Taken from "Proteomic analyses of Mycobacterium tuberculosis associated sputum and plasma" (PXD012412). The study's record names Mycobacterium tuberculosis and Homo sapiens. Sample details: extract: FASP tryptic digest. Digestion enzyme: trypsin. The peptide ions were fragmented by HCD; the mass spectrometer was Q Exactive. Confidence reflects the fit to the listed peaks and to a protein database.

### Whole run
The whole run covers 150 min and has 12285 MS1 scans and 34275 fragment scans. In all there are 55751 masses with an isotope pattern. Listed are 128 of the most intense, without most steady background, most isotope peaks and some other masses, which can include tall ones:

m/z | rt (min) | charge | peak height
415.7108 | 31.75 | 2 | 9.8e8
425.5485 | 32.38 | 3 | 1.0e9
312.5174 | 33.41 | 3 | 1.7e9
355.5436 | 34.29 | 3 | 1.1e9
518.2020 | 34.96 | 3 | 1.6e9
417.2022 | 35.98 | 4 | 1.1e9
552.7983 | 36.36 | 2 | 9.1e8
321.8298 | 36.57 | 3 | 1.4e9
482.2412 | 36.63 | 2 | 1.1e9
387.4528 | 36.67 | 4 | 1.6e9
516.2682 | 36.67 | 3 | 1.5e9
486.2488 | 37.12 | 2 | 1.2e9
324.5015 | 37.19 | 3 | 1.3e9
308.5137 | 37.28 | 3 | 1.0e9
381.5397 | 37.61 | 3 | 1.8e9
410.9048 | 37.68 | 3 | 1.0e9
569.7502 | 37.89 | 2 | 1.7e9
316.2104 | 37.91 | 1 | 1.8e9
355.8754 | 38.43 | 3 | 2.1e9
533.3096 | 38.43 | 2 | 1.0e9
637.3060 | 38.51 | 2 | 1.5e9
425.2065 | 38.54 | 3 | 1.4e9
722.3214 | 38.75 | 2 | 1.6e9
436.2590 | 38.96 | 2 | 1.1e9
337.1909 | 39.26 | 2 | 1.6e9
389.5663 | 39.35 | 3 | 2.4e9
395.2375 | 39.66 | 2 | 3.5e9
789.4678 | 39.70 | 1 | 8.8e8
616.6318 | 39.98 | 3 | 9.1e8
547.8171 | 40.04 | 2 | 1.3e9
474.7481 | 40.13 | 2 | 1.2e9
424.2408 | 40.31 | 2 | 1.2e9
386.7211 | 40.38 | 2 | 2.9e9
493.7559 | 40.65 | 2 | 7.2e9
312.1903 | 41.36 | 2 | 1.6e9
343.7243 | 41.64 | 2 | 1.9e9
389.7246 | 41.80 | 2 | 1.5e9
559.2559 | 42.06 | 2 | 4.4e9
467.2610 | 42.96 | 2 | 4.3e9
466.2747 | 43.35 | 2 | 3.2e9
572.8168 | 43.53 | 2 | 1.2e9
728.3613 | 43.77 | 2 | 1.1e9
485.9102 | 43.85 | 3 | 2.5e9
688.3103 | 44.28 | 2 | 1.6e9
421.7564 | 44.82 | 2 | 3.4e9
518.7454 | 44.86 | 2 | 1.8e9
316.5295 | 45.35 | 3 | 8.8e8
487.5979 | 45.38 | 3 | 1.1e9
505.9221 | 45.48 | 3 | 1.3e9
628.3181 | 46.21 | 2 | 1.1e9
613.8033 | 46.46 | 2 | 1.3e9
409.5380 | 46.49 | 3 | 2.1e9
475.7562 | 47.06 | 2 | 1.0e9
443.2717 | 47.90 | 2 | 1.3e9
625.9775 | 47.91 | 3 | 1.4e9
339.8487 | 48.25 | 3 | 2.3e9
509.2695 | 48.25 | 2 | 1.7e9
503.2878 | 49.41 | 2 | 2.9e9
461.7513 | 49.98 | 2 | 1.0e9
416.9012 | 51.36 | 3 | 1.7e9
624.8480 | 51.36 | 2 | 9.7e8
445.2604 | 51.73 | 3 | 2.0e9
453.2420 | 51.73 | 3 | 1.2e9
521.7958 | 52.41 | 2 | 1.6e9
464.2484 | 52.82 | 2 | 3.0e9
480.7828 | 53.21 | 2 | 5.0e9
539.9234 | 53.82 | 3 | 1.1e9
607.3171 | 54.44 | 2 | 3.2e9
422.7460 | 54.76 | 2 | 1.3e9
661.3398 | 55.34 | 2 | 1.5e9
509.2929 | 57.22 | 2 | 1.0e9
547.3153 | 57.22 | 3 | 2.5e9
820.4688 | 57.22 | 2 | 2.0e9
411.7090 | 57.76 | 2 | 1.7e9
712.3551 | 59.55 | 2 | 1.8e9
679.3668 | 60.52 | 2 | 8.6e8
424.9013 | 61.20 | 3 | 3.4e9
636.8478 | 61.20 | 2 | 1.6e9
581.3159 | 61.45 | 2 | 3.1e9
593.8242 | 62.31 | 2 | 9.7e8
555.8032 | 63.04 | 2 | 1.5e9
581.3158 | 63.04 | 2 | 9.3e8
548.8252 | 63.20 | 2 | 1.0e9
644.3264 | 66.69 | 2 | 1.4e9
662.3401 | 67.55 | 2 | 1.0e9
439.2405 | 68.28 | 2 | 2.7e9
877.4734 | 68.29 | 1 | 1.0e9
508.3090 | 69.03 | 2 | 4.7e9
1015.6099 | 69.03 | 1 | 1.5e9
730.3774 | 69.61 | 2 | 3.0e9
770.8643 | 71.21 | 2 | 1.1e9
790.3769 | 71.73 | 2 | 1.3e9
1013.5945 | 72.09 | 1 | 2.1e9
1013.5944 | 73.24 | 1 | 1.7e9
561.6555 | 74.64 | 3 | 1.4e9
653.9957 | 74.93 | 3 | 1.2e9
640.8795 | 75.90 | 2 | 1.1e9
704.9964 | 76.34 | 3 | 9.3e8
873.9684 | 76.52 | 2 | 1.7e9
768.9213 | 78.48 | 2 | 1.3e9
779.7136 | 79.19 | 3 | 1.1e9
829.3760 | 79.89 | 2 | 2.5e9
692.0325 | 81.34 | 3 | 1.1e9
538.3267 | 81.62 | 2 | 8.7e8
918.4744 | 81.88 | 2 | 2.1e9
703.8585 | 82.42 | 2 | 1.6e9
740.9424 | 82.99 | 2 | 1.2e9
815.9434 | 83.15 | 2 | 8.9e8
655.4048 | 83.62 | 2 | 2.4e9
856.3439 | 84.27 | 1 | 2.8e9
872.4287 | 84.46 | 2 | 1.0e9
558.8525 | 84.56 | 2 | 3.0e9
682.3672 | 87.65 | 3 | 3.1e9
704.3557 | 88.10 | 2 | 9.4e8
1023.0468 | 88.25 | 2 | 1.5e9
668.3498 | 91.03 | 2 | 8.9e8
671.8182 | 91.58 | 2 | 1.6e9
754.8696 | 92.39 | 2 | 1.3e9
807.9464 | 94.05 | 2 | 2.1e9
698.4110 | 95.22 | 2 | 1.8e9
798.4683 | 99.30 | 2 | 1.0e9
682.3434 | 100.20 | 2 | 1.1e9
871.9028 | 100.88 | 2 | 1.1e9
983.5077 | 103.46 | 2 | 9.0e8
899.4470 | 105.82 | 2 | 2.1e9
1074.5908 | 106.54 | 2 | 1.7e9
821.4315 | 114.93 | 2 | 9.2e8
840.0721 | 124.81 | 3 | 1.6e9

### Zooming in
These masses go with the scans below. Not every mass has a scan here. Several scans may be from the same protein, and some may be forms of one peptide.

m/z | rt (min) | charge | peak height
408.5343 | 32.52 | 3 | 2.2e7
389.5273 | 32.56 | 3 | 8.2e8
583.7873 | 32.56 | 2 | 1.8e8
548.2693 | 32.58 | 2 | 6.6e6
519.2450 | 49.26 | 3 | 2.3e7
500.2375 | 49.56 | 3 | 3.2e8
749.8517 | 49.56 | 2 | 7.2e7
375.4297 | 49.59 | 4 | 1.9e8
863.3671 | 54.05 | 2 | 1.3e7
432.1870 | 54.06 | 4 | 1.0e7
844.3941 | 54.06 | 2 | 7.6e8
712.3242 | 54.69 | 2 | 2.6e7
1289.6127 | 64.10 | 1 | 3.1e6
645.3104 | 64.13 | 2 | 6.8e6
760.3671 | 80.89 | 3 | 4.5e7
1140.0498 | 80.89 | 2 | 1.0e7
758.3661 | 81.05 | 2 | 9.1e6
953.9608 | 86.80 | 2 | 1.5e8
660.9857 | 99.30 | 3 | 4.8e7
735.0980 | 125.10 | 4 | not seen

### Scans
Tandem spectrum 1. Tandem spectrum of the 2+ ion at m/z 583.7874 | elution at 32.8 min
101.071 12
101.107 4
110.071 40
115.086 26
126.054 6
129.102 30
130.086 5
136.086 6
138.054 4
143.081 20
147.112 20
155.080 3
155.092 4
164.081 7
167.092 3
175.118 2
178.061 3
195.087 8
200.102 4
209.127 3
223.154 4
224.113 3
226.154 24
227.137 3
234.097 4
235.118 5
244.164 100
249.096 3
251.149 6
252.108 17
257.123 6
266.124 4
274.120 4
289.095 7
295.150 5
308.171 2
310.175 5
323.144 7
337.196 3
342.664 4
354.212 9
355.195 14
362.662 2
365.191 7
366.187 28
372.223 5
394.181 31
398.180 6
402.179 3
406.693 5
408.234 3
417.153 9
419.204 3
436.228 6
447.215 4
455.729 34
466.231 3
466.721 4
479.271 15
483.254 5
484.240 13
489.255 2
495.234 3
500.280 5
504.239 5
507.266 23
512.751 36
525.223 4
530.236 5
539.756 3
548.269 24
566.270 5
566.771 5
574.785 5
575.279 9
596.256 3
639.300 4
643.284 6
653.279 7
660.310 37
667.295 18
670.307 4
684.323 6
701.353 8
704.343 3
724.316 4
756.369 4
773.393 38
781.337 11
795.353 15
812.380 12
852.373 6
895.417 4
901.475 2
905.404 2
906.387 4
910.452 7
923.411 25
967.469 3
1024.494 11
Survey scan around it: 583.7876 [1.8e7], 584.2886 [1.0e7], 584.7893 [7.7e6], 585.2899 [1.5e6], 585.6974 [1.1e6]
Peptide call: AAGGHLC[Carbamidomethyl]QQPK (prob. 0.99)
Source protein: Mucin-5B (MUC5B, Q9HC84)
Peak identities: 244.164 is y2, 110.071 is immonium H, 773.393 is y6, 660.310 is y5, 512.751 is y9++, 455.729 is y7++, 394.181 is b5, 129.102 is y1-H2O, 366.187 is a5, 115.086 is a2, 923.411 is b9, 226.154 is y2-H2O, 548.269 is y10++, 507.266 is b6, 143.081 is b2, 147.112 is y1, 667.295 is b7, 252.108 is internal GGH, 795.353 is b8, 479.271 is a6, 355.195 is y3-NH3, 484.240 is y8++, 101.071 is immonium Q, 1024.494 is y9, 417.153 is internal C[Carbamidomethyl]QQ, 575.279 is prec-NH3++, 354.212 is y3-H2O, 195.087 is internal GH, 289.095 is internal C[Carbamidomethyl]Q, 910.452 is y7, 365.191 is internal GGHL, 323.144 is internal AGGH, 251.149 is internal HL, 257.123 is b4, 398.180 is b8++, 643.284 is y5-NH3, 574.785 is prec-H2O++, 500.280 is y4, 504.239 is y9-NH3++, 130.086 is y1-NH3, 483.254 is y4-NH3, 530.236 is internal LC[Carbamidomethyl]QQ, 372.223 is y3, 895.417 is a9, 906.387 is b9-NH3, 639.300 is a7, 101.107 is immonium K, 274.120 is internal LC[Carbamidomethyl], 223.154 is internal HL-CO, 756.369 is y6-NH3, 447.215 is y7-NH3++, 200.102 is b3, 167.092 is internal GH-CO, 967.469 is y8, 402.179 is internal LC[Carbamidomethyl]Q, 539.756 is y10-NH3++, 227.137 is y2-NH3, 489.255 is b6-H2O, 905.404 is b9-H2O, 308.171 is internal GHL

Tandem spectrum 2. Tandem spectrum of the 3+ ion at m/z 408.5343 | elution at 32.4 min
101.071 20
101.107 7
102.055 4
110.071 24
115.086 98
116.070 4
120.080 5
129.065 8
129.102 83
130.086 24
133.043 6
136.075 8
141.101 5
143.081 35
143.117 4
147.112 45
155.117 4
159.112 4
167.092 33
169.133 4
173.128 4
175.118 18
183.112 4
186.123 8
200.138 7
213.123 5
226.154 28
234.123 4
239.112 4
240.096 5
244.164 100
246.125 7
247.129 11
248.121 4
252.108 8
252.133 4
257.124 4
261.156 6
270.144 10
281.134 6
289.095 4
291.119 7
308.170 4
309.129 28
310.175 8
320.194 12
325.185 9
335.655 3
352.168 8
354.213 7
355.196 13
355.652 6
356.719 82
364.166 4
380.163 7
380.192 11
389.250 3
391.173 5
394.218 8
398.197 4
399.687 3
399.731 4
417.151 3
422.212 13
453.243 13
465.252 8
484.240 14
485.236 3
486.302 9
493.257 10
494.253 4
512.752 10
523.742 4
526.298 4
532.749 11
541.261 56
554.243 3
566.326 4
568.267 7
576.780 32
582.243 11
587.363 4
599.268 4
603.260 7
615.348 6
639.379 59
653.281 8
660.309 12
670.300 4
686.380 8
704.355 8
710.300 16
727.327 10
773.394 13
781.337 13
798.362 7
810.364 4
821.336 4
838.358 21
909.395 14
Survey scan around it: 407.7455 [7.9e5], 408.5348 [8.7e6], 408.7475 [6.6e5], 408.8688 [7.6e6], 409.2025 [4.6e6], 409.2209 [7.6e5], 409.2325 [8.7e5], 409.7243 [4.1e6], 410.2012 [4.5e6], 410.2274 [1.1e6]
Relative to scan 1, this peptide measures about 57.02 Da heavier. Recurring here: scan 1's b2, b4, y1, y2, y5 and y6. Moved by the same mass, divided by the ion's charge: scan 1's y7++ to 484.240, y8++ to 512.752, y9++ to 541.261, y10++ to 576.780.
Peptide call: AAGGH[Carbamidomethyl]LC[Carbamidomethyl]QQPK (prob. 0.90)
Source protein: Mucin-5B (MUC5B, Q9HC84)
Peak identities: 244.164 is y2, 115.086 is a2, 129.102 is y1-H2O, 541.261 is y9++, 147.112 is y1, 143.081 is b2, 576.780 is y10++, 226.154 is y2-H2O, 309.129 is internal GGH[Carbamidomethyl], 110.071 is immonium H, 130.086 is y1-NH3, 101.071 is immonium Q, 484.240 is y7++, 773.394 is y6, 422.212 is internal GGH[Carbamidomethyl]L, 355.196 is y3-NH3, 660.309 is y5, 532.749 is y9-NH3++, 512.752 is y8++, 568.267 is y10-NH3++, 354.213 is y3-H2O, 101.107 is immonium K, 133.043 is immonium C(cam), 239.112 is b4-H2O, 257.124 is b4, 417.151 is internal C[Carbamidomethyl]QQ

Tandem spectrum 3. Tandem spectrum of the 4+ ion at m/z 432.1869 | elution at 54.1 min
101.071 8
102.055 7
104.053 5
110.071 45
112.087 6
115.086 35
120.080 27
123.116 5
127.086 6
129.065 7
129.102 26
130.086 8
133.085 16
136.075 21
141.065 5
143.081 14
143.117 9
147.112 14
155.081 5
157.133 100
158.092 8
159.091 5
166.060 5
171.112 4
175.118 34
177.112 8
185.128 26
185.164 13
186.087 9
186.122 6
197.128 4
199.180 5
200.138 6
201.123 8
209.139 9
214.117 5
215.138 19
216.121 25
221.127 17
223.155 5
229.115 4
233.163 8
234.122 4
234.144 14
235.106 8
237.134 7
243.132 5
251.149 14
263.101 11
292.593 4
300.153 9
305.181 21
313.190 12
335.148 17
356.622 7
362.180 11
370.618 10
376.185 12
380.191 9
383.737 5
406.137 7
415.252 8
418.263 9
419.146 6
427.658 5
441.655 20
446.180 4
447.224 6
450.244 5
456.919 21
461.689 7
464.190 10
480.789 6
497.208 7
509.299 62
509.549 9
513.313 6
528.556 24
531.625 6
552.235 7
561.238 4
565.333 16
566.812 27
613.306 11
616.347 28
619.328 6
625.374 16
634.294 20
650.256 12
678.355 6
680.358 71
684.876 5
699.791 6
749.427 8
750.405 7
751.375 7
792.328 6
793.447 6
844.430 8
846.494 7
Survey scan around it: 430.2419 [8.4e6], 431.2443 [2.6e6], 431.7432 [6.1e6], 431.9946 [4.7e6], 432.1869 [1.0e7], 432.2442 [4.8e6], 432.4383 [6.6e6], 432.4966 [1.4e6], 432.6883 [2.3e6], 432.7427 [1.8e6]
Peptide call: AAGGAVC[Carbamidomethyl]EQPLGLEC[Carbamidomethyl]R, carrying a calcium ion in place of two protons (+37.947 Da) at an undetermined site (prob. 0.40)
Source protein: Mucin-5B (MUC5B, Q9HC84), if the peptide is right
Peak identities: 115.086 is a2, 175.118 is y1, 634.294 is y5, 335.148 is y2, 143.081 is b2, 650.256 is y10++, 464.190 is y3, 101.071 is immonium Q, 844.430 is y7, 158.092 is y1-NH3, 102.055 is immonium E, 112.087 is immonium R-NH3, 792.328 is y14++, 699.791 is y11++, 446.180 is y3-H2O, 561.238 is y9-H2O++

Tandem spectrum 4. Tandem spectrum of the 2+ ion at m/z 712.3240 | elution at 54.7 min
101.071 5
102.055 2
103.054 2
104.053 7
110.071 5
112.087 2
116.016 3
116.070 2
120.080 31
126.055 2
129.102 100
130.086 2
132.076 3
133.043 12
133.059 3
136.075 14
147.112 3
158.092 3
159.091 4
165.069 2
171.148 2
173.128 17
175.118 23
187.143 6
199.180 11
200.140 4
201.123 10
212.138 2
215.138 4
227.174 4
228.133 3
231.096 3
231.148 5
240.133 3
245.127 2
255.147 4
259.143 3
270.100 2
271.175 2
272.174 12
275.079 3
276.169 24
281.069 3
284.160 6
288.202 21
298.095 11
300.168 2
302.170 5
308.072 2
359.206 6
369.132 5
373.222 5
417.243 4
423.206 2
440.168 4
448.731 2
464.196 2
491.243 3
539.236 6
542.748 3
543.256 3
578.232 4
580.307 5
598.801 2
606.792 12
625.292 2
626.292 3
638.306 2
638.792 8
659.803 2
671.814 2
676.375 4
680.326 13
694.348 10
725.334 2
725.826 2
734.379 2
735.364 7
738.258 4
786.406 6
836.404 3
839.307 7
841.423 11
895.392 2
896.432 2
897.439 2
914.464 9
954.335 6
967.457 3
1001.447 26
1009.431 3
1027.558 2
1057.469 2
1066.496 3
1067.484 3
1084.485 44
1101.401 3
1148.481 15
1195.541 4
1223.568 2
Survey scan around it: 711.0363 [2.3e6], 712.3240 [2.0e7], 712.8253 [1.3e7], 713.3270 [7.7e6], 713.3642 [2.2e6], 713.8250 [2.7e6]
Peptide call: FKM[Oxidation]C[Carbamidomethyl]FNYEIR (prob. 0.99)
Source protein: Mucin-5B (MUC5B, Q9HC84)
Peak identities: 1084.485 is y8-CH4SO, 120.080 is immonium F, 1001.447 is y7, 276.169 is b2, 175.118 is y1, 288.202 is y2, 1148.481 is y8, 136.075 is immonium Y, 680.326 is prec-CH4SO++, 606.792 is y9-CH4SO++, 133.043 is immonium C(cam), 841.423 is y6, 694.348 is y5, 638.792 is y9++, 104.053 is immonium M, 359.206 is b3-CH4SO, 580.307 is y4, 417.243 is y3, 259.143 is b2-NH3, 158.092 is y1-NH3, 423.206 is b3, 271.175 is y2-NH3, 102.055 is immonium E, 112.087 is immonium R-NH3

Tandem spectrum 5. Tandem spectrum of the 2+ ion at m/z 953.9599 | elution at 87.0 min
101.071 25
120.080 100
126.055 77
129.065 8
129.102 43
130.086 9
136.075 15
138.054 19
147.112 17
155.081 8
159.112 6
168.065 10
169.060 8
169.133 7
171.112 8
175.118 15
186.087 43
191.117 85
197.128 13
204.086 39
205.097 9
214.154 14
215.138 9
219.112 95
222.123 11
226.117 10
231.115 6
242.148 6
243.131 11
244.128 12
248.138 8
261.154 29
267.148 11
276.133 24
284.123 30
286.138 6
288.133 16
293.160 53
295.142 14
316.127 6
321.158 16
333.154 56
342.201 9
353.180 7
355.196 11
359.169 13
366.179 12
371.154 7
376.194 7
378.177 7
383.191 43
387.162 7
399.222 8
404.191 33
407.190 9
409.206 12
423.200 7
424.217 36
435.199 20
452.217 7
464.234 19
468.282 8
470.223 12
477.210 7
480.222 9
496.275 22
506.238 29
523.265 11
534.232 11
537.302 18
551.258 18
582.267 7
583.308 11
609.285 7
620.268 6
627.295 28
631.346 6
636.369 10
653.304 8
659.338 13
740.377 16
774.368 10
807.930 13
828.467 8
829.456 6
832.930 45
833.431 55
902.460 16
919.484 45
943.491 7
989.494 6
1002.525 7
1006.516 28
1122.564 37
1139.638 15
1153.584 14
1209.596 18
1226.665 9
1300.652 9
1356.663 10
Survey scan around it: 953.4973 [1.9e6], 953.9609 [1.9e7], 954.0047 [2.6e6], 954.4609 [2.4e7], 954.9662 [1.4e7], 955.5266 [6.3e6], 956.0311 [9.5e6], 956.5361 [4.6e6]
Peptide call: AFGQFFS[HexNAc]PGEVIYNK (prob. 0.85)
Source protein: Mucin-5B (MUC5B, Q9HC84)
Peak identities: 120.080 is immonium F, 219.112 is b2, 191.117 is a2, 333.154 is internal FGQ, 919.484 is y8, 129.102 is y1-H2O, 383.191 is internal PGEV, 424.217 is y3, 404.191 is b4, 284.123 is internal PGE, 261.154 is y2, 101.071 is immonium Q, 276.133 is b3, 496.275 is internal PGEVI, 1209.596 is y9, 537.302 is y4, 551.258 is b5, 147.112 is y1, 902.460 is y8-NH3, 136.075 is immonium Y, 659.338 is internal PGEVIY, 244.128 is y2-NH3, 534.232 is b5-NH3, 523.265 is a5, 1356.663 is y10, 636.369 is y5, 342.201 is internal EVI, 480.222 is internal FGQF, 407.190 is y3-NH3, 130.086 is y1-NH3, 248.138 is a3, 399.222 is internal GEVI, 423.200 is internal QFF, 387.162 is b4-NH3, 376.194 is a4, 286.138 is internal GEV

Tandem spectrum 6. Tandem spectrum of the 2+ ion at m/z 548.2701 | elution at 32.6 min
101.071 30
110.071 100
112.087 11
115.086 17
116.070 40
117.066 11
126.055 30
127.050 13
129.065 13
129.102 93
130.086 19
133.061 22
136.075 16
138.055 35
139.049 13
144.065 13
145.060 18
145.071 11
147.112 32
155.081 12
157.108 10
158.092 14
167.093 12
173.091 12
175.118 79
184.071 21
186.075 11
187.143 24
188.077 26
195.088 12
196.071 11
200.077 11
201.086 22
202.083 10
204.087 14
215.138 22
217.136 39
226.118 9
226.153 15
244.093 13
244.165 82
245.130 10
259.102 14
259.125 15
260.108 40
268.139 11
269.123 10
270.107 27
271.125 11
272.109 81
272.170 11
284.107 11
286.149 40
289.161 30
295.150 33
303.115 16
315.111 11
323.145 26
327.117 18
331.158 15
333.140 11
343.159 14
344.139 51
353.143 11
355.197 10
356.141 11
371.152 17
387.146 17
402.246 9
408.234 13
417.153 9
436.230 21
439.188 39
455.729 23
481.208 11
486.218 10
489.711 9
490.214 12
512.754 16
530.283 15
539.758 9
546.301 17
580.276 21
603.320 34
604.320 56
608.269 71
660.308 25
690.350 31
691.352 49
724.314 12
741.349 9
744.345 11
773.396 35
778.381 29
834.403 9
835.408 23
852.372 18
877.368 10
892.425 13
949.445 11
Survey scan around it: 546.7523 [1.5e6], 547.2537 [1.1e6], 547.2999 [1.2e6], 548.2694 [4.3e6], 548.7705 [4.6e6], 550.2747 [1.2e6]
Relative to scan 1, this peptide measures about 71.03 Da lighter. The two peak together, so the shorter may have broken off the longer in the ion source. The peaks in common include that scan's y1, y2, y5, y6, y7++ and y9++. Shifted by that mass: scan 1's b3 to 129.065 (b2 here), b5 to 323.145 (b4 here), b6 to 436.230 (b5 here), b8 to 724.314 (b7 here), b9 to 852.372 (b8 here).
Peptide call: AGGHLC[Carbamidomethyl]QQPK (prob. 0.99)
Source protein: Mucin-5B (MUC5B, Q9HC84)
Peak identities: 110.071 is immonium H, 129.102 is y1-H2O, 244.165 is y2, 773.396 is y6, 295.150 is a4, 147.112 is y1, 101.071 is a2, 323.145 is b4, 660.308 is y5, 455.729 is y7++, 436.230 is b5, 130.086 is y1-NH3, 852.372 is b8, 512.754 is y9++, 226.153 is y2-H2O, 158.092 is a3, 408.234 is a5, 129.065 is b2, 724.314 is b7, 355.197 is y3-NH3, 417.153 is internal C[Carbamidomethyl]QQ, 539.758 is prec-NH3++

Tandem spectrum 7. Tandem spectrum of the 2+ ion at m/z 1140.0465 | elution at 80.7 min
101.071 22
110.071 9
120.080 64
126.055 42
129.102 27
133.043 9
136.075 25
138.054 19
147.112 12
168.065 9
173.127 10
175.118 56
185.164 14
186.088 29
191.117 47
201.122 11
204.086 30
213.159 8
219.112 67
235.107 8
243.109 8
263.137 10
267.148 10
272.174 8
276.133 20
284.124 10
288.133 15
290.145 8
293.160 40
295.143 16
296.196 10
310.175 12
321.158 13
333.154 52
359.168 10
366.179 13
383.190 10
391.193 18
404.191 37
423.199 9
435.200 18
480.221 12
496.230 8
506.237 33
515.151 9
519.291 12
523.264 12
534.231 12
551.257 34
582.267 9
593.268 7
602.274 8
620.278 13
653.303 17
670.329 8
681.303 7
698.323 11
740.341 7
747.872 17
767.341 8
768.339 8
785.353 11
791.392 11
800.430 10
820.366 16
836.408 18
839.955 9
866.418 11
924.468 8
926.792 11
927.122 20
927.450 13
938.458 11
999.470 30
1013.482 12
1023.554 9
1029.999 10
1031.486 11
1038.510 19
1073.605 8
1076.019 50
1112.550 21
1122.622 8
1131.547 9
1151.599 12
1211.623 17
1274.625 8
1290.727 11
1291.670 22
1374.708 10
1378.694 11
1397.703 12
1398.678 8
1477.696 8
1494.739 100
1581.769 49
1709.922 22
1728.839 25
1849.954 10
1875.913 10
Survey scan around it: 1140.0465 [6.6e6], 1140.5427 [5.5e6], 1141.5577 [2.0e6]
Against scan 5, this peptide measures about 372.17 Da heavier. The peaks in common include that scan's b2, b3, b4 and b5. Moved by the same mass: scan 5's y1 to 519.291 (y4 here), y9 to 1581.769 (y12 here), y10 to 1728.839 (y13 here).
Peptide call: AFGQFFSPGEVIYN[HexNAc]KTDR (prob. 0.90)
Source protein: Mucin-5B (MUC5B, Q9HC84)
Peak identities: 1494.739 is y11, 219.112 is b2, 120.080 is immonium F, 175.118 is y1, 333.154 is internal FGQ, 1581.769 is y12, 191.117 is a2, 404.191 is b4, 551.257 is b5, 999.470 is y6, 186.088 is internal GQ, 1728.839 is y13, 136.075 is immonium Y, 101.071 is immonium Q, 1112.550 is y7, 276.133 is b3, 391.193 is y3, 836.408 is y5, 747.872 is y11++, 1211.623 is y8, 295.143 is internal FF, 185.164 is internal VI-CO, 534.231 is b5-NH3, 480.221 is internal FGQF, 519.291 is y4, 523.264 is a5, 698.323 is b6, 785.353 is b7, 938.458 is y14++, 791.392 is y12++, 284.124 is internal PGE, 1875.913 is y14, 267.148 is internal FF-CO, 383.190 is internal PGEV, 1131.547 is prec-NH3++, 423.199 is internal QFF, 768.339 is b7-NH3, 213.159 is internal VI, 767.341 is b7-H2O, 290.145 is y2, 235.107 is internal FS, 1477.696 is y11-NH3, 670.329 is a6, 681.303 is b6-NH3

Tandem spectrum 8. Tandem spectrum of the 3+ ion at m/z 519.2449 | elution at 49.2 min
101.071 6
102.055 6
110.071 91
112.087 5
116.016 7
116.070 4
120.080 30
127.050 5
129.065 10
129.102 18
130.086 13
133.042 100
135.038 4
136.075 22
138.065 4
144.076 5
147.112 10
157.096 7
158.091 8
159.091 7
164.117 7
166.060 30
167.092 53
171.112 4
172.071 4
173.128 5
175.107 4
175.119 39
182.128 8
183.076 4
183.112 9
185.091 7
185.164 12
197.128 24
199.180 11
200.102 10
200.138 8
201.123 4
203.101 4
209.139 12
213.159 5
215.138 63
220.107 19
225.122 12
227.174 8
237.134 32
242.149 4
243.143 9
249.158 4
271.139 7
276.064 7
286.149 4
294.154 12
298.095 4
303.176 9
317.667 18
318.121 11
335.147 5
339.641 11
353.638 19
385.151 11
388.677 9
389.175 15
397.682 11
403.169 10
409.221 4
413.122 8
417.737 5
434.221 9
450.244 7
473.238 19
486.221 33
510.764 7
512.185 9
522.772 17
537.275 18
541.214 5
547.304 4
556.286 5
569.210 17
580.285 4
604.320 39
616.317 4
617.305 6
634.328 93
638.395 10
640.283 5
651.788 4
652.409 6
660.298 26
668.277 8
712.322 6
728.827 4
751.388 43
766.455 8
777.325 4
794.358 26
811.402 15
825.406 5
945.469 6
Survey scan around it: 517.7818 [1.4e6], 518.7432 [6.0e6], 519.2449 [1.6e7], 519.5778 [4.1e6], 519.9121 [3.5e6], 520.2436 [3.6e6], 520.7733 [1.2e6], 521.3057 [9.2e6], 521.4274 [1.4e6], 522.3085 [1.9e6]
Peptide call: VHC[Carbamidomethyl]DVH[Carbamidomethyl]FGLVC[Carbamidomethyl]R (prob. 0.90)
Source protein: Mucin-5B (MUC5B, Q9HC84)
Peak identities: 133.042 is immonium C(cam), 110.071 is immonium H, 751.388 is y6, 604.320 is y5, 175.119 is y1, 486.221 is y11+++, 237.134 is b2, 120.080 is immonium F, 660.298 is y10++, 473.238 is y7++, 569.210 is internal C[Carbamidomethyl]DVH[Carbamidomethyl], 522.772 is y8++, 294.154 is y5-NH3++, 209.139 is a2, 318.121 is y2-NH3, 403.169 is b6++, 434.221 is y3, 512.185 is b4, 413.122 is internal HC[Carbamidomethyl]D, 158.091 is y1-NH3, 945.469 is y7, 112.087 is immonium R-NH3, 335.147 is y2, 547.304 is y4, 580.285 is y9++, 651.788 is y10-NH3++, 728.827 is y11++

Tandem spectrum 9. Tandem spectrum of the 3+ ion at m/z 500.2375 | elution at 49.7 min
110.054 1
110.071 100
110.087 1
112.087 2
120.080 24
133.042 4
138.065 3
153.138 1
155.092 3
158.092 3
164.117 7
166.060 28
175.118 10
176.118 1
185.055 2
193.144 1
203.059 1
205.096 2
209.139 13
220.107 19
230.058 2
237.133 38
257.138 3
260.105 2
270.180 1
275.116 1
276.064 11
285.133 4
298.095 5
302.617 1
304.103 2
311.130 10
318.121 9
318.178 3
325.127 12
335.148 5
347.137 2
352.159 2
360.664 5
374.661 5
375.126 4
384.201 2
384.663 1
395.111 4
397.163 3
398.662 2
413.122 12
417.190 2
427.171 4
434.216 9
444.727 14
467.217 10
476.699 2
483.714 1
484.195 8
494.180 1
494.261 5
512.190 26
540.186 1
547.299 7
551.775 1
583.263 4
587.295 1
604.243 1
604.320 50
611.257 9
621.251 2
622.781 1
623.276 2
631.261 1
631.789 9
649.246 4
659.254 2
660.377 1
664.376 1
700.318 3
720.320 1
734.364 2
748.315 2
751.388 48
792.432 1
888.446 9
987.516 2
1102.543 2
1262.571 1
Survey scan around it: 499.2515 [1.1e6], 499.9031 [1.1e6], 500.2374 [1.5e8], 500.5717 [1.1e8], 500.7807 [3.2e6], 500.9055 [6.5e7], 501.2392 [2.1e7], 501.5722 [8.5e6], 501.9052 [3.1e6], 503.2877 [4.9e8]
Against scan 8, this peptide measures about 57.02 Da lighter. The peaks in common include that scan's b2, b4, y1, y2, y3, y4, y5 and y6. Moved by the same mass, divided by the ion's charge: scan 8's b6++ to 374.661, y7 to 888.446, y7++ to 444.727, y8++ to 494.261, y9++ to 551.775.
Peptide call: VHC[Carbamidomethyl]DVHFGLVC[Carbamidomethyl]R (prob. 0.99)
Source protein: Mucin-5B (MUC5B, Q9HC84)
Peak identities: 110.071 is immonium H, 604.320 is y5, 751.388 is y6, 237.133 is b2, 512.190 is b4, 120.080 is immonium F, 444.727 is y7++, 209.139 is a2, 413.122 is internal HC[Carbamidomethyl]D, 276.064 is internal C[Carbamidomethyl]D, 467.217 is y11+++, 175.118 is y1, 611.257 is b5, 631.789 is y10++, 318.121 is y2-NH3, 434.216 is y3, 888.446 is y7, 484.195 is a4, 547.299 is y4, 298.095 is internal HC[Carbamidomethyl], 335.148 is y2, 494.261 is y8++, 374.661 is b6++, 285.133 is internal HF, 133.042 is immonium C(cam), 583.263 is a5, 257.138 is internal HF-CO, 318.178 is internal FGL, 397.163 is b3, 158.092 is y1-NH3, 700.318 is y11++, 417.190 is y3-NH3, 623.276 is y10-NH3++, 205.096 is internal FG, 987.516 is y8, 384.201 is internal VHF, 352.159 is internal DVH, 748.315 is b6, 1102.543 is y9, 112.087 is immonium R-NH3, 260.105 is internal VC[Carbamidomethyl], 734.364 is y6-NH3, 587.295 is y5-NH3, 494.180 is b4-H2O, 622.781 is y10-H2O++, 1262.571 is y10, 551.775 is y9++, 720.320 is a6, 270.180 is internal GLV

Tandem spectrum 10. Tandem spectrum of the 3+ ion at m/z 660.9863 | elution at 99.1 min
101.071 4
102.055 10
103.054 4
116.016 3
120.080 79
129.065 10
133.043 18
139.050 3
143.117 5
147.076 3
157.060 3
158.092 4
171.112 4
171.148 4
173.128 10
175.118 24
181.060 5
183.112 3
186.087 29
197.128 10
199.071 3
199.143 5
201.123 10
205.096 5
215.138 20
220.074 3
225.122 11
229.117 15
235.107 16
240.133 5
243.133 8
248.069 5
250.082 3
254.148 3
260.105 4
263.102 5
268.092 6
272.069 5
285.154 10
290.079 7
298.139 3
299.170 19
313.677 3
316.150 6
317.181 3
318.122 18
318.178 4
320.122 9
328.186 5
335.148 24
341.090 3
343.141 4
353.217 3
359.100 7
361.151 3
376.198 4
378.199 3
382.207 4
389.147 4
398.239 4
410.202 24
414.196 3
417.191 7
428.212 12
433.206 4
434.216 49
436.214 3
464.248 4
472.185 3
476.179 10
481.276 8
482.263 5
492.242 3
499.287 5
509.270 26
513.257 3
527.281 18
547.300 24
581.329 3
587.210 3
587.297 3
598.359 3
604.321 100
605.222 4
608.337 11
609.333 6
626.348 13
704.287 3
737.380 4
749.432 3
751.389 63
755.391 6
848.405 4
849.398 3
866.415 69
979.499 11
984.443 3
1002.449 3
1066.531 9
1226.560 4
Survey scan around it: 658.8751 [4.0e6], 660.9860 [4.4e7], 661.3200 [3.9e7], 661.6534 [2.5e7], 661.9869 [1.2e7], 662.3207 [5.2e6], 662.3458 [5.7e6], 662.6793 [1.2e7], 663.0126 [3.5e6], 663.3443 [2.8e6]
Peptide call: ELGQVVEC[Carbamidomethyl]SLDFGLVC[Carbamidomethyl]R (prob. 0.99)
Source protein: Mucin-5B (MUC5B, Q9HC84)
Peak identities: 604.321 is y5, 120.080 is immonium F, 866.415 is y7, 751.389 is y6, 434.216 is y3, 186.087 is internal GQ, 509.270 is b5-H2O, 335.148 is y2, 175.118 is y1, 410.202 is b4-H2O, 547.300 is y4, 215.138 is a2, 299.170 is internal LGQ, 133.043 is immonium C(cam), 318.122 is y2-NH3, 527.281 is b5, 235.107 is internal DF-CO, 229.117 is internal VE, 626.348 is b6, 428.212 is b4, 225.122 is b2-H2O, 608.337 is b6-H2O, 979.499 is y8, 201.123 is internal SL, 102.055 is a1, 173.128 is internal SL-CO, 476.179 is internal VEC[Carbamidomethyl]S, 285.154 is internal GQV, 320.122 is internal DFG, 1066.531 is y9, 243.133 is b2, 290.079 is internal EC[Carbamidomethyl], 417.191 is y3-NH3, 316.150 is internal SLD, 755.391 is b7, 199.143 is internal VV, 143.117 is internal LG-CO, 248.069 is internal C[Carbamidomethyl]S, 263.102 is internal DF, 272.069 is internal EC[Carbamidomethyl]-H2O, 499.287 is a5, 328.186 is internal VVE, 205.096 is internal FG, 433.206 is internal LDFG, 171.148 is internal VV-CO, 101.071 is immonium Q, 171.112 is internal LG, 158.092 is y1-NH3, 389.147 is internal VEC[Carbamidomethyl], 398.239 is internal LGQV, 1226.560 is y10, 318.178 is internal FGL, 376.198 is y6++, 260.105 is internal VC[Carbamidomethyl], 343.141 is internal C[Carbamidomethyl]SL-H2O, 848.405 is y7-H2O, 737.380 is b7-H2O, 1002.449 is b9, 361.151 is internal C[Carbamidomethyl]SL, 183.112 is internal SL-H2O, 984.443 is b9-H2O, 298.139 is internal SLD-H2O, 587.297 is y5-NH3, 220.074 is internal C[Carbamidomethyl]S-CO

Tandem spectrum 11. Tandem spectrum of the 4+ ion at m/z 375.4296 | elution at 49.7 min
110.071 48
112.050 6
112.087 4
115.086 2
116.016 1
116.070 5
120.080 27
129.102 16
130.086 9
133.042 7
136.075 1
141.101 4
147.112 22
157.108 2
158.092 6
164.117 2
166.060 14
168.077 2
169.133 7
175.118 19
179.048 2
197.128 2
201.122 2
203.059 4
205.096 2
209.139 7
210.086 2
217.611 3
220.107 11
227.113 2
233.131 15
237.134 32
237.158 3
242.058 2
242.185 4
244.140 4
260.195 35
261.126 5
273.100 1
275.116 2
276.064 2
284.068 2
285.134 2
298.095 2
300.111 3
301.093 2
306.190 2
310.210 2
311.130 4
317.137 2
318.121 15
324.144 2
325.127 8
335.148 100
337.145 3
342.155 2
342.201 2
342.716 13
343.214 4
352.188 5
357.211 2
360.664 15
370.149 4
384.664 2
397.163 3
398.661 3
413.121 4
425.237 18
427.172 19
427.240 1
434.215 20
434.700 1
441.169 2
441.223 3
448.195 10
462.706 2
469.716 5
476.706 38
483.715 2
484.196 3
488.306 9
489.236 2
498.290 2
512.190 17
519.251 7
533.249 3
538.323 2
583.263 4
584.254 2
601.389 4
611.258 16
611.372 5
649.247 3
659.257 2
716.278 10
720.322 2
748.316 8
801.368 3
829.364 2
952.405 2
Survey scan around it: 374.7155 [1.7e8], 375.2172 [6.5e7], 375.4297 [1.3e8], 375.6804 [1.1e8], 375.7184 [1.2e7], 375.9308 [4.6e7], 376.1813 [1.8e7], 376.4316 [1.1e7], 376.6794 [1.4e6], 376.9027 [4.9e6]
The same neutral mass as scan 9, at another charge and at about the same time. The peaks in common include scan 9's b2, b3, b4, b5, b6, y1, y2 and y3.
Peptide call: VHC[Carbamidomethyl]DVHFGLVC[Carbamidomethyl]R (prob. 0.99)
Source protein: Mucin-5B (MUC5B, Q9HC84)
Peak identities: 335.148 is y2, 110.071 is immonium H, 476.706 is b8++, 237.134 is b2, 120.080 is immonium F, 434.215 is y3, 175.118 is y1, 512.190 is b4, 611.258 is b5, 318.121 is y2-NH3, 448.195 is b7++, 748.316 is b6, 209.139 is a2, 133.042 is immonium C(cam), 158.092 is y1-NH3, 583.263 is a5, 112.087 is immonium R-NH3, 413.121 is internal HC[Carbamidomethyl]D, 484.196 is a4, 217.611 is y3++, 533.249 is b9++, 441.223 is internal VHFG, 397.163 is b3, 342.155 is internal HFG, 720.322 is a6, 285.134 is internal HF, 205.096 is internal FG, 952.405 is b8, 298.095 is internal HC[Carbamidomethyl], 317.137 is y2-H2O, 168.077 is y2++, 276.064 is internal C[Carbamidomethyl]D, 157.108 is y1-H2O

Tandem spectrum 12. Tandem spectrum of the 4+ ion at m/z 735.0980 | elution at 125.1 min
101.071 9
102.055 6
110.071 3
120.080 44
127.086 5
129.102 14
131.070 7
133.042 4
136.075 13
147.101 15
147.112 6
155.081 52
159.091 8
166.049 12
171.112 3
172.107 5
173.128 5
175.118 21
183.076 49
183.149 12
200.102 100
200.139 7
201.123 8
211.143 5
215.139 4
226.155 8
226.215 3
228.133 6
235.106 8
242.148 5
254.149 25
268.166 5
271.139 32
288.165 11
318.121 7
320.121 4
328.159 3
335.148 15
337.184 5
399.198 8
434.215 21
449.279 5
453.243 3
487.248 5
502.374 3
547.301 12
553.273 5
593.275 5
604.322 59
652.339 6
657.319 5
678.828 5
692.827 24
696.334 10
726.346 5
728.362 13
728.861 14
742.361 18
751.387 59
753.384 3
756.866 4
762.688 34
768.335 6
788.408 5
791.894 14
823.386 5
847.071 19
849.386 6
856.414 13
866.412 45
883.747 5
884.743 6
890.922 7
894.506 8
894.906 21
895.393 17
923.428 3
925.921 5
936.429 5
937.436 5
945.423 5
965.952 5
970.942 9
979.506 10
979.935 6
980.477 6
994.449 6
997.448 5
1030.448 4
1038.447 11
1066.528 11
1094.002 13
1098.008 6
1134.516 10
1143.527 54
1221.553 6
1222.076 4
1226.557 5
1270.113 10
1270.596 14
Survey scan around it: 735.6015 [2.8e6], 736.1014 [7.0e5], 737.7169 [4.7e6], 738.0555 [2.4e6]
Compared with scan 10, the neutral mass is about 956.43 Da heavier. Recurring here: that scan's y3, y4, y5, y6, y7, y8, y9 and y10.
Peptide call: AQAQPGVPLGELGQVVEC[Carbamidomethyl]SLDFGLVC[Carbamidomethyl]R with a calcium ion in place of two protons (+37.947 Da); the site is not settled (prob. 0.90)
Source protein: Mucin-5B (MUC5B, Q9HC84)
Peak identities: 200.102 is b2, 604.322 is y5, 751.387 is y6, 1143.527 is y20++, 155.081 is internal PG, 183.076 is b2-NH3, 866.412 is y7, 120.080 is immonium F, 271.139 is b3, 254.149 is internal PGV, 175.118 is y1, 434.215 is y3, 335.148 is y2, 183.149 is internal PL-CO, 547.301 is y4, 1066.528 is y9, 1038.447 is y18++, 979.506 is y8, 1270.113 is y23++, 1134.516 is y20-H2O++, 101.071 is immonium Q, 201.123 is internal SL, 399.198 is b4, 200.139 is internal QV-CO, 318.121 is y2-NH3, 228.133 is internal QV, 849.386 is y7-NH3, 102.055 is immonium E, 652.339 is b7, 173.128 is internal SL-CO, 1226.557 is y10, 172.107 is a2, 211.143 is internal PL, 553.273 is b6, 127.086 is internal PG-CO, 268.166 is internal PLG, 133.042 is immonium C(cam), 320.121 is internal DFG, 171.112 is internal LG, 328.159 is internal QAQ

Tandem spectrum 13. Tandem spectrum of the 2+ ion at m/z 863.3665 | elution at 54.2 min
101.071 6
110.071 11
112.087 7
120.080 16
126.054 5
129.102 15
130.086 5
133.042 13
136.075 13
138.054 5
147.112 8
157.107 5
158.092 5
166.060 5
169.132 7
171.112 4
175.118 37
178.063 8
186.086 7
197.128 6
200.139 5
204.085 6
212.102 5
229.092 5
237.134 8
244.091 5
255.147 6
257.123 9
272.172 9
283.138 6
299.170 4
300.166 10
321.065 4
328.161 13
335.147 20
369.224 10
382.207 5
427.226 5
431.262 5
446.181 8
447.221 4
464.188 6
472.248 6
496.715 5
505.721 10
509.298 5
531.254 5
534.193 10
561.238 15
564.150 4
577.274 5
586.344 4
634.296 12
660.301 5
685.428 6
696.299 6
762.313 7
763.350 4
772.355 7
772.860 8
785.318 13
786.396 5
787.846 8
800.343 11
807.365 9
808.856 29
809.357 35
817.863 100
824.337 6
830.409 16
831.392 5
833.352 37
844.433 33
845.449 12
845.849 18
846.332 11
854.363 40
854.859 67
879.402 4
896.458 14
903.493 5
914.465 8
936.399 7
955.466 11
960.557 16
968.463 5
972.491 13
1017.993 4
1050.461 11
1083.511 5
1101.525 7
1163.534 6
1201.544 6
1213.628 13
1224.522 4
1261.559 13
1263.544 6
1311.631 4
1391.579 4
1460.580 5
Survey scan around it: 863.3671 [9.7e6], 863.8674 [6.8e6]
Peptide call: AAGGAVC[Carbamidomethyl]EQPLGLEC[Carbamidomethyl]R and a calcium ion in place of two protons (+37.947 Da), position not fixed by the fragments (prob. 0.90)
Source protein: Mucin-5B (MUC5B, Q9HC84)
Peak identities: 854.859 is prec-NH3++, 854.363 is prec-H2O++, 175.118 is y1, 844.433 is y7, 335.147 is y2, 561.238 is y9-H2O++, 972.491 is y8, 328.161 is b5, 133.042 is immonium C(cam), 634.296 is y5, 955.466 is y8-NH3, 300.166 is a5, 257.123 is b4, 446.181 is y3-H2O, 112.087 is immonium R-NH3, 186.086 is internal AGG, 464.188 is y3, 101.071 is immonium Q, 577.274 is y4, 158.092 is y1-NH3, 157.107 is y1-H2O, 427.226 is b6, 1391.579 is b14

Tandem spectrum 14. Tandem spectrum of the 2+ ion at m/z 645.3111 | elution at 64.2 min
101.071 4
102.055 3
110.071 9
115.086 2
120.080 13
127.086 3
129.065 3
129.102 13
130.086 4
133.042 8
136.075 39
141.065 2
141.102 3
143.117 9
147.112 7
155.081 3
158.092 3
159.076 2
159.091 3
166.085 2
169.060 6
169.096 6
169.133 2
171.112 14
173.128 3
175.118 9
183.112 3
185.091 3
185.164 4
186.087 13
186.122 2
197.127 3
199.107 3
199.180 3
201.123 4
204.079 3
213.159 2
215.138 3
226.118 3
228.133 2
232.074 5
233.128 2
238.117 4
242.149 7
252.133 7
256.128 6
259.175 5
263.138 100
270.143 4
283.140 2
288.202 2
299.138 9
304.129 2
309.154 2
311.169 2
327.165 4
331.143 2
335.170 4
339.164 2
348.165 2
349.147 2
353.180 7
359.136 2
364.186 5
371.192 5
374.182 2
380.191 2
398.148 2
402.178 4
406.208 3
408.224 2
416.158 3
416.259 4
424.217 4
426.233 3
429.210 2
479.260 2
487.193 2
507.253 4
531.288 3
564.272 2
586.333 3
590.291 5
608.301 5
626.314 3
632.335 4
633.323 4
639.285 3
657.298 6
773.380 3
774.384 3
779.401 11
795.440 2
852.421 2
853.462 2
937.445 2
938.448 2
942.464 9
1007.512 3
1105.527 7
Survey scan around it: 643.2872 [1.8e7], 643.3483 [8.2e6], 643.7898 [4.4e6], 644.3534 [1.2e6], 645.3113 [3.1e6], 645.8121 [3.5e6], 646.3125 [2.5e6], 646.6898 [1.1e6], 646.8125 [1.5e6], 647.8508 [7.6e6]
Peptide call: AVAC[Carbamidomethyl]PGTPATTPF (prob. 0.99)
Source protein: Mucin-5B (MUC5B, Q9HC84)
Peak identities: 263.138 is y2, 171.112 is b2, 120.080 is immonium F, 143.117 is a2, 133.042 is immonium C(cam), 242.149 is b3, 252.133 is internal TPA-H2O, 353.180 is internal PGTP, 256.128 is internal PGT, 657.298 is b7, 371.192 is internal TPAT, 364.186 is y3, 424.217 is internal PGTPA, 402.178 is b4, 270.143 is internal TPA, 327.165 is internal GTPA, 238.117 is internal PGT-H2O, 633.323 is y6, 639.285 is b7-H2O, 773.380 is y8-H2O, 416.158 is internal C[Carbamidomethyl]PGT, 374.182 is a4, 331.143 is internal VAC[Carbamidomethyl], 166.085 is y1

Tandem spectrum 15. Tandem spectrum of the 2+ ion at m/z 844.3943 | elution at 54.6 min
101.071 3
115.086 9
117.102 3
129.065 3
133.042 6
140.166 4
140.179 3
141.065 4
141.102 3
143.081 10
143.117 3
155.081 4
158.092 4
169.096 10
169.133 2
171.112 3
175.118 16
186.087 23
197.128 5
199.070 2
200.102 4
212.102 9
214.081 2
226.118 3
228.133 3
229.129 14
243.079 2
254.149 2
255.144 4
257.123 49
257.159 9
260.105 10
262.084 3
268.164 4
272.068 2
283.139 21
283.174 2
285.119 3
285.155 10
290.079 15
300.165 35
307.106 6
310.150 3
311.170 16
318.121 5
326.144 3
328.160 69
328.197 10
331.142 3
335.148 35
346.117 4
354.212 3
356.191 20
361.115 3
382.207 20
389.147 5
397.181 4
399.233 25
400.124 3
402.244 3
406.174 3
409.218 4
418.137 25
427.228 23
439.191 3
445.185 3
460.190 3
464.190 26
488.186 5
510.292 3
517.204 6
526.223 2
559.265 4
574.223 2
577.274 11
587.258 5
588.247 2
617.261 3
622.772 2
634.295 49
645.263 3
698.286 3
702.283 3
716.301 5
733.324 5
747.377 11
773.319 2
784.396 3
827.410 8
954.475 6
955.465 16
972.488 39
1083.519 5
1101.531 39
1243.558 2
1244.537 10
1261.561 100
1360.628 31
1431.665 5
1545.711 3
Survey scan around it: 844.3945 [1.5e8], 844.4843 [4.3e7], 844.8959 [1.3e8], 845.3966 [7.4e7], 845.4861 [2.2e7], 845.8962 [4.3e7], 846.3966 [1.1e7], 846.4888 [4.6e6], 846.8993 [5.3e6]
Compared with scan 13, this peptide measures about 37.94 Da lighter. Recurring here: that scan's b5, b6, y1, y2, y3, y4, y5 and y8.
Peptide call: AAGGAVC[Carbamidomethyl]EQPLGLEC[Carbamidomethyl]R (prob. 0.99)
Source protein: Mucin-5B (MUC5B, Q9HC84)
Peak identities: 1261.561 is y10, 328.160 is b5, 257.123 is b4, 634.295 is y5, 1101.531 is y9, 972.488 is y8, 335.148 is y2, 300.165 is a5, 1360.628 is y11, 464.190 is y3, 399.233 is a6, 418.137 is internal C[Carbamidomethyl]EQ, 427.228 is b6, 186.087 is internal AGG, 175.118 is y1, 955.465 is y8-NH3, 290.079 is internal C[Carbamidomethyl]E, 229.129 is a4, 747.377 is y6, 577.274 is y4, 1244.537 is y10-NH3, 285.155 is internal GGAV, 260.105 is internal VC[Carbamidomethyl], 143.081 is b2, 115.086 is a2, 827.410 is y7-NH3, 954.475 is y8-H2O, 517.204 is internal VC[Carbamidomethyl]EQ, 133.042 is immonium C(cam), 716.301 is b8, 1083.519 is y9-H2O, 318.121 is y2-NH3, 389.147 is internal VC[Carbamidomethyl]E, 587.258 is b7, 1431.665 is y12, 200.102 is b3, 158.092 is y1-NH3, 268.164 is internal PLG, 559.265 is y4-H2O, 409.218 is b6-H2O, 228.133 is internal GAV, 400.124 is internal C[Carbamidomethyl]EQ-H2O, 226.118 is internal QP, 171.112 is internal AV, 143.117 is internal AV-CO, 262.084 is internal C[Carbamidomethyl]E-CO, 331.142 is internal AVC[Carbamidomethyl], 510.292 is internal PLGLE, 1545.711 is y14, 129.065 is internal AG, 101.071 is immonium Q, 698.286 is b8-H2O, 310.150 is b5-H2O, 1243.558 is y10-H2O, 622.772 is y10-NH3++, 272.068 is internal C[Carbamidomethyl]E-H2O

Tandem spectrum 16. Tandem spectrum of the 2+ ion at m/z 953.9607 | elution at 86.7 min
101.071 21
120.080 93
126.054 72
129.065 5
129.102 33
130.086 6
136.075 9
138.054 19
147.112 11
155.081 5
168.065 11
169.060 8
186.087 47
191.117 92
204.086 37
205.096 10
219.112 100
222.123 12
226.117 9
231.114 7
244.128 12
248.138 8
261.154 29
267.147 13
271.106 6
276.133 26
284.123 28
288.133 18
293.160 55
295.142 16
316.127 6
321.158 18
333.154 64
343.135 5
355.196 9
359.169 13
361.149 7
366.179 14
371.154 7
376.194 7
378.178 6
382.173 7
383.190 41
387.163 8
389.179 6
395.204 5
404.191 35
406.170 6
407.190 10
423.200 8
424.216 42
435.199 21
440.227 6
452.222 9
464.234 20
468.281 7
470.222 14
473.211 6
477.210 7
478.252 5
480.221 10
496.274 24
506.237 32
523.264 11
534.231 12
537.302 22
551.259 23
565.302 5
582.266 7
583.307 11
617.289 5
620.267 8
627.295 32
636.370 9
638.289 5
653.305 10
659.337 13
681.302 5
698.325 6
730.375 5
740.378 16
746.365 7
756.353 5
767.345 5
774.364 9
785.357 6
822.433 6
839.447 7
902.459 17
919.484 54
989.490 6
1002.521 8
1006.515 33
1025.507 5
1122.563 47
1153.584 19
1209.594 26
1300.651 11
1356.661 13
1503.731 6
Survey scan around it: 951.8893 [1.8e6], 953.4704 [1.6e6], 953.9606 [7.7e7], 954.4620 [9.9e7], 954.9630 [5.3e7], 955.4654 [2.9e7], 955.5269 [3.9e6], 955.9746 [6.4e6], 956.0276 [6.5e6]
Peptide call: unidentified

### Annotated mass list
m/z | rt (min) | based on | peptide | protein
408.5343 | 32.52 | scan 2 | AAGGH[Carbamidomethyl]LC[Carbamidomethyl]QQPK | MUC5B
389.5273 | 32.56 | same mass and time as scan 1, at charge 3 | AAGGHLC[Carbamidomethyl]QQPK | MUC5B
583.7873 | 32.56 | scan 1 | AAGGHLC[Carbamidomethyl]QQPK | MUC5B
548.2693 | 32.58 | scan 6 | AGGHLC[Carbamidomethyl]QQPK | MUC5B
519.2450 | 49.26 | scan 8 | VHC[Carbamidomethyl]DVH[Carbamidomethyl]FGLVC[Carbamidomethyl]R | MUC5B
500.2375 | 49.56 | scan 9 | VHC[Carbamidomethyl]DVHFGLVC[Carbamidomethyl]R | MUC5B
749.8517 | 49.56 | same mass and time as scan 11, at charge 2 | VHC[Carbamidomethyl]DVHFGLVC[Carbamidomethyl]R | MUC5B
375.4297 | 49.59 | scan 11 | VHC[Carbamidomethyl]DVHFGLVC[Carbamidomethyl]R | MUC5B
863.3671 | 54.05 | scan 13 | AAGGAVC[Carbamidomethyl]EQPLGLEC[Carbamidomethyl]R with a calcium ion in place of two protons (+37.947 Da) (unlocalised) | MUC5B
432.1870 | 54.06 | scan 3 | AAGGAVC[Carbamidomethyl]EQPLGLEC[Carbamidomethyl]R with a calcium ion in place of two protons (+37.947 Da) (unlocalised) (only a guess) | MUC5B, if the peptide is right
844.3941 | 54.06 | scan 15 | AAGGAVC[Carbamidomethyl]EQPLGLEC[Carbamidomethyl]R | MUC5B
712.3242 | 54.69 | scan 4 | FKM[Oxidation]C[Carbamidomethyl]FNYEIR | MUC5B
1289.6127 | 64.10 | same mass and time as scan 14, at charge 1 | AVAC[Carbamidomethyl]PGTPATTPF | MUC5B
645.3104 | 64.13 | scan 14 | AVAC[Carbamidomethyl]PGTPATTPF | MUC5B
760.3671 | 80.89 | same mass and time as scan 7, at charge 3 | AFGQFFSPGEVIYN[HexNAc]KTDR | MUC5B
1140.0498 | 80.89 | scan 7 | AFGQFFSPGEVIYN[HexNAc]KTDR | MUC5B
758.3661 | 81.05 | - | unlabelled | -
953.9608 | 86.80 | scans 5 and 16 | AFGQFFS[HexNAc]PGEVIYNK | MUC5B
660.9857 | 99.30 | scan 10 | ELGQVVEC[Carbamidomethyl]SLDFGLVC[Carbamidomethyl]R | MUC5B
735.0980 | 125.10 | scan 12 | AQAQPGVPLGELGQVVEC[Carbamidomethyl]SLDFGLVC[Carbamidomethyl]R with a calcium ion in place of two protons (+37.947 Da) (unlocalised) | MUC5B

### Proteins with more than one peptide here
- Scans 1, 2, 4, 5, 6, 7, 8, 9, 10, 11, 12, 13, 14 and 15: 10 peptides of Mucin-5B (MUC5B, Q9HC84). These scans cover residues 1299-1311, 1535-1545, 1566-1577, 2346-2361, 2372-2388, 2396-2405, 4176-4202 and 4947-4964 of its 5762 residues. Scan 3 may belong here too.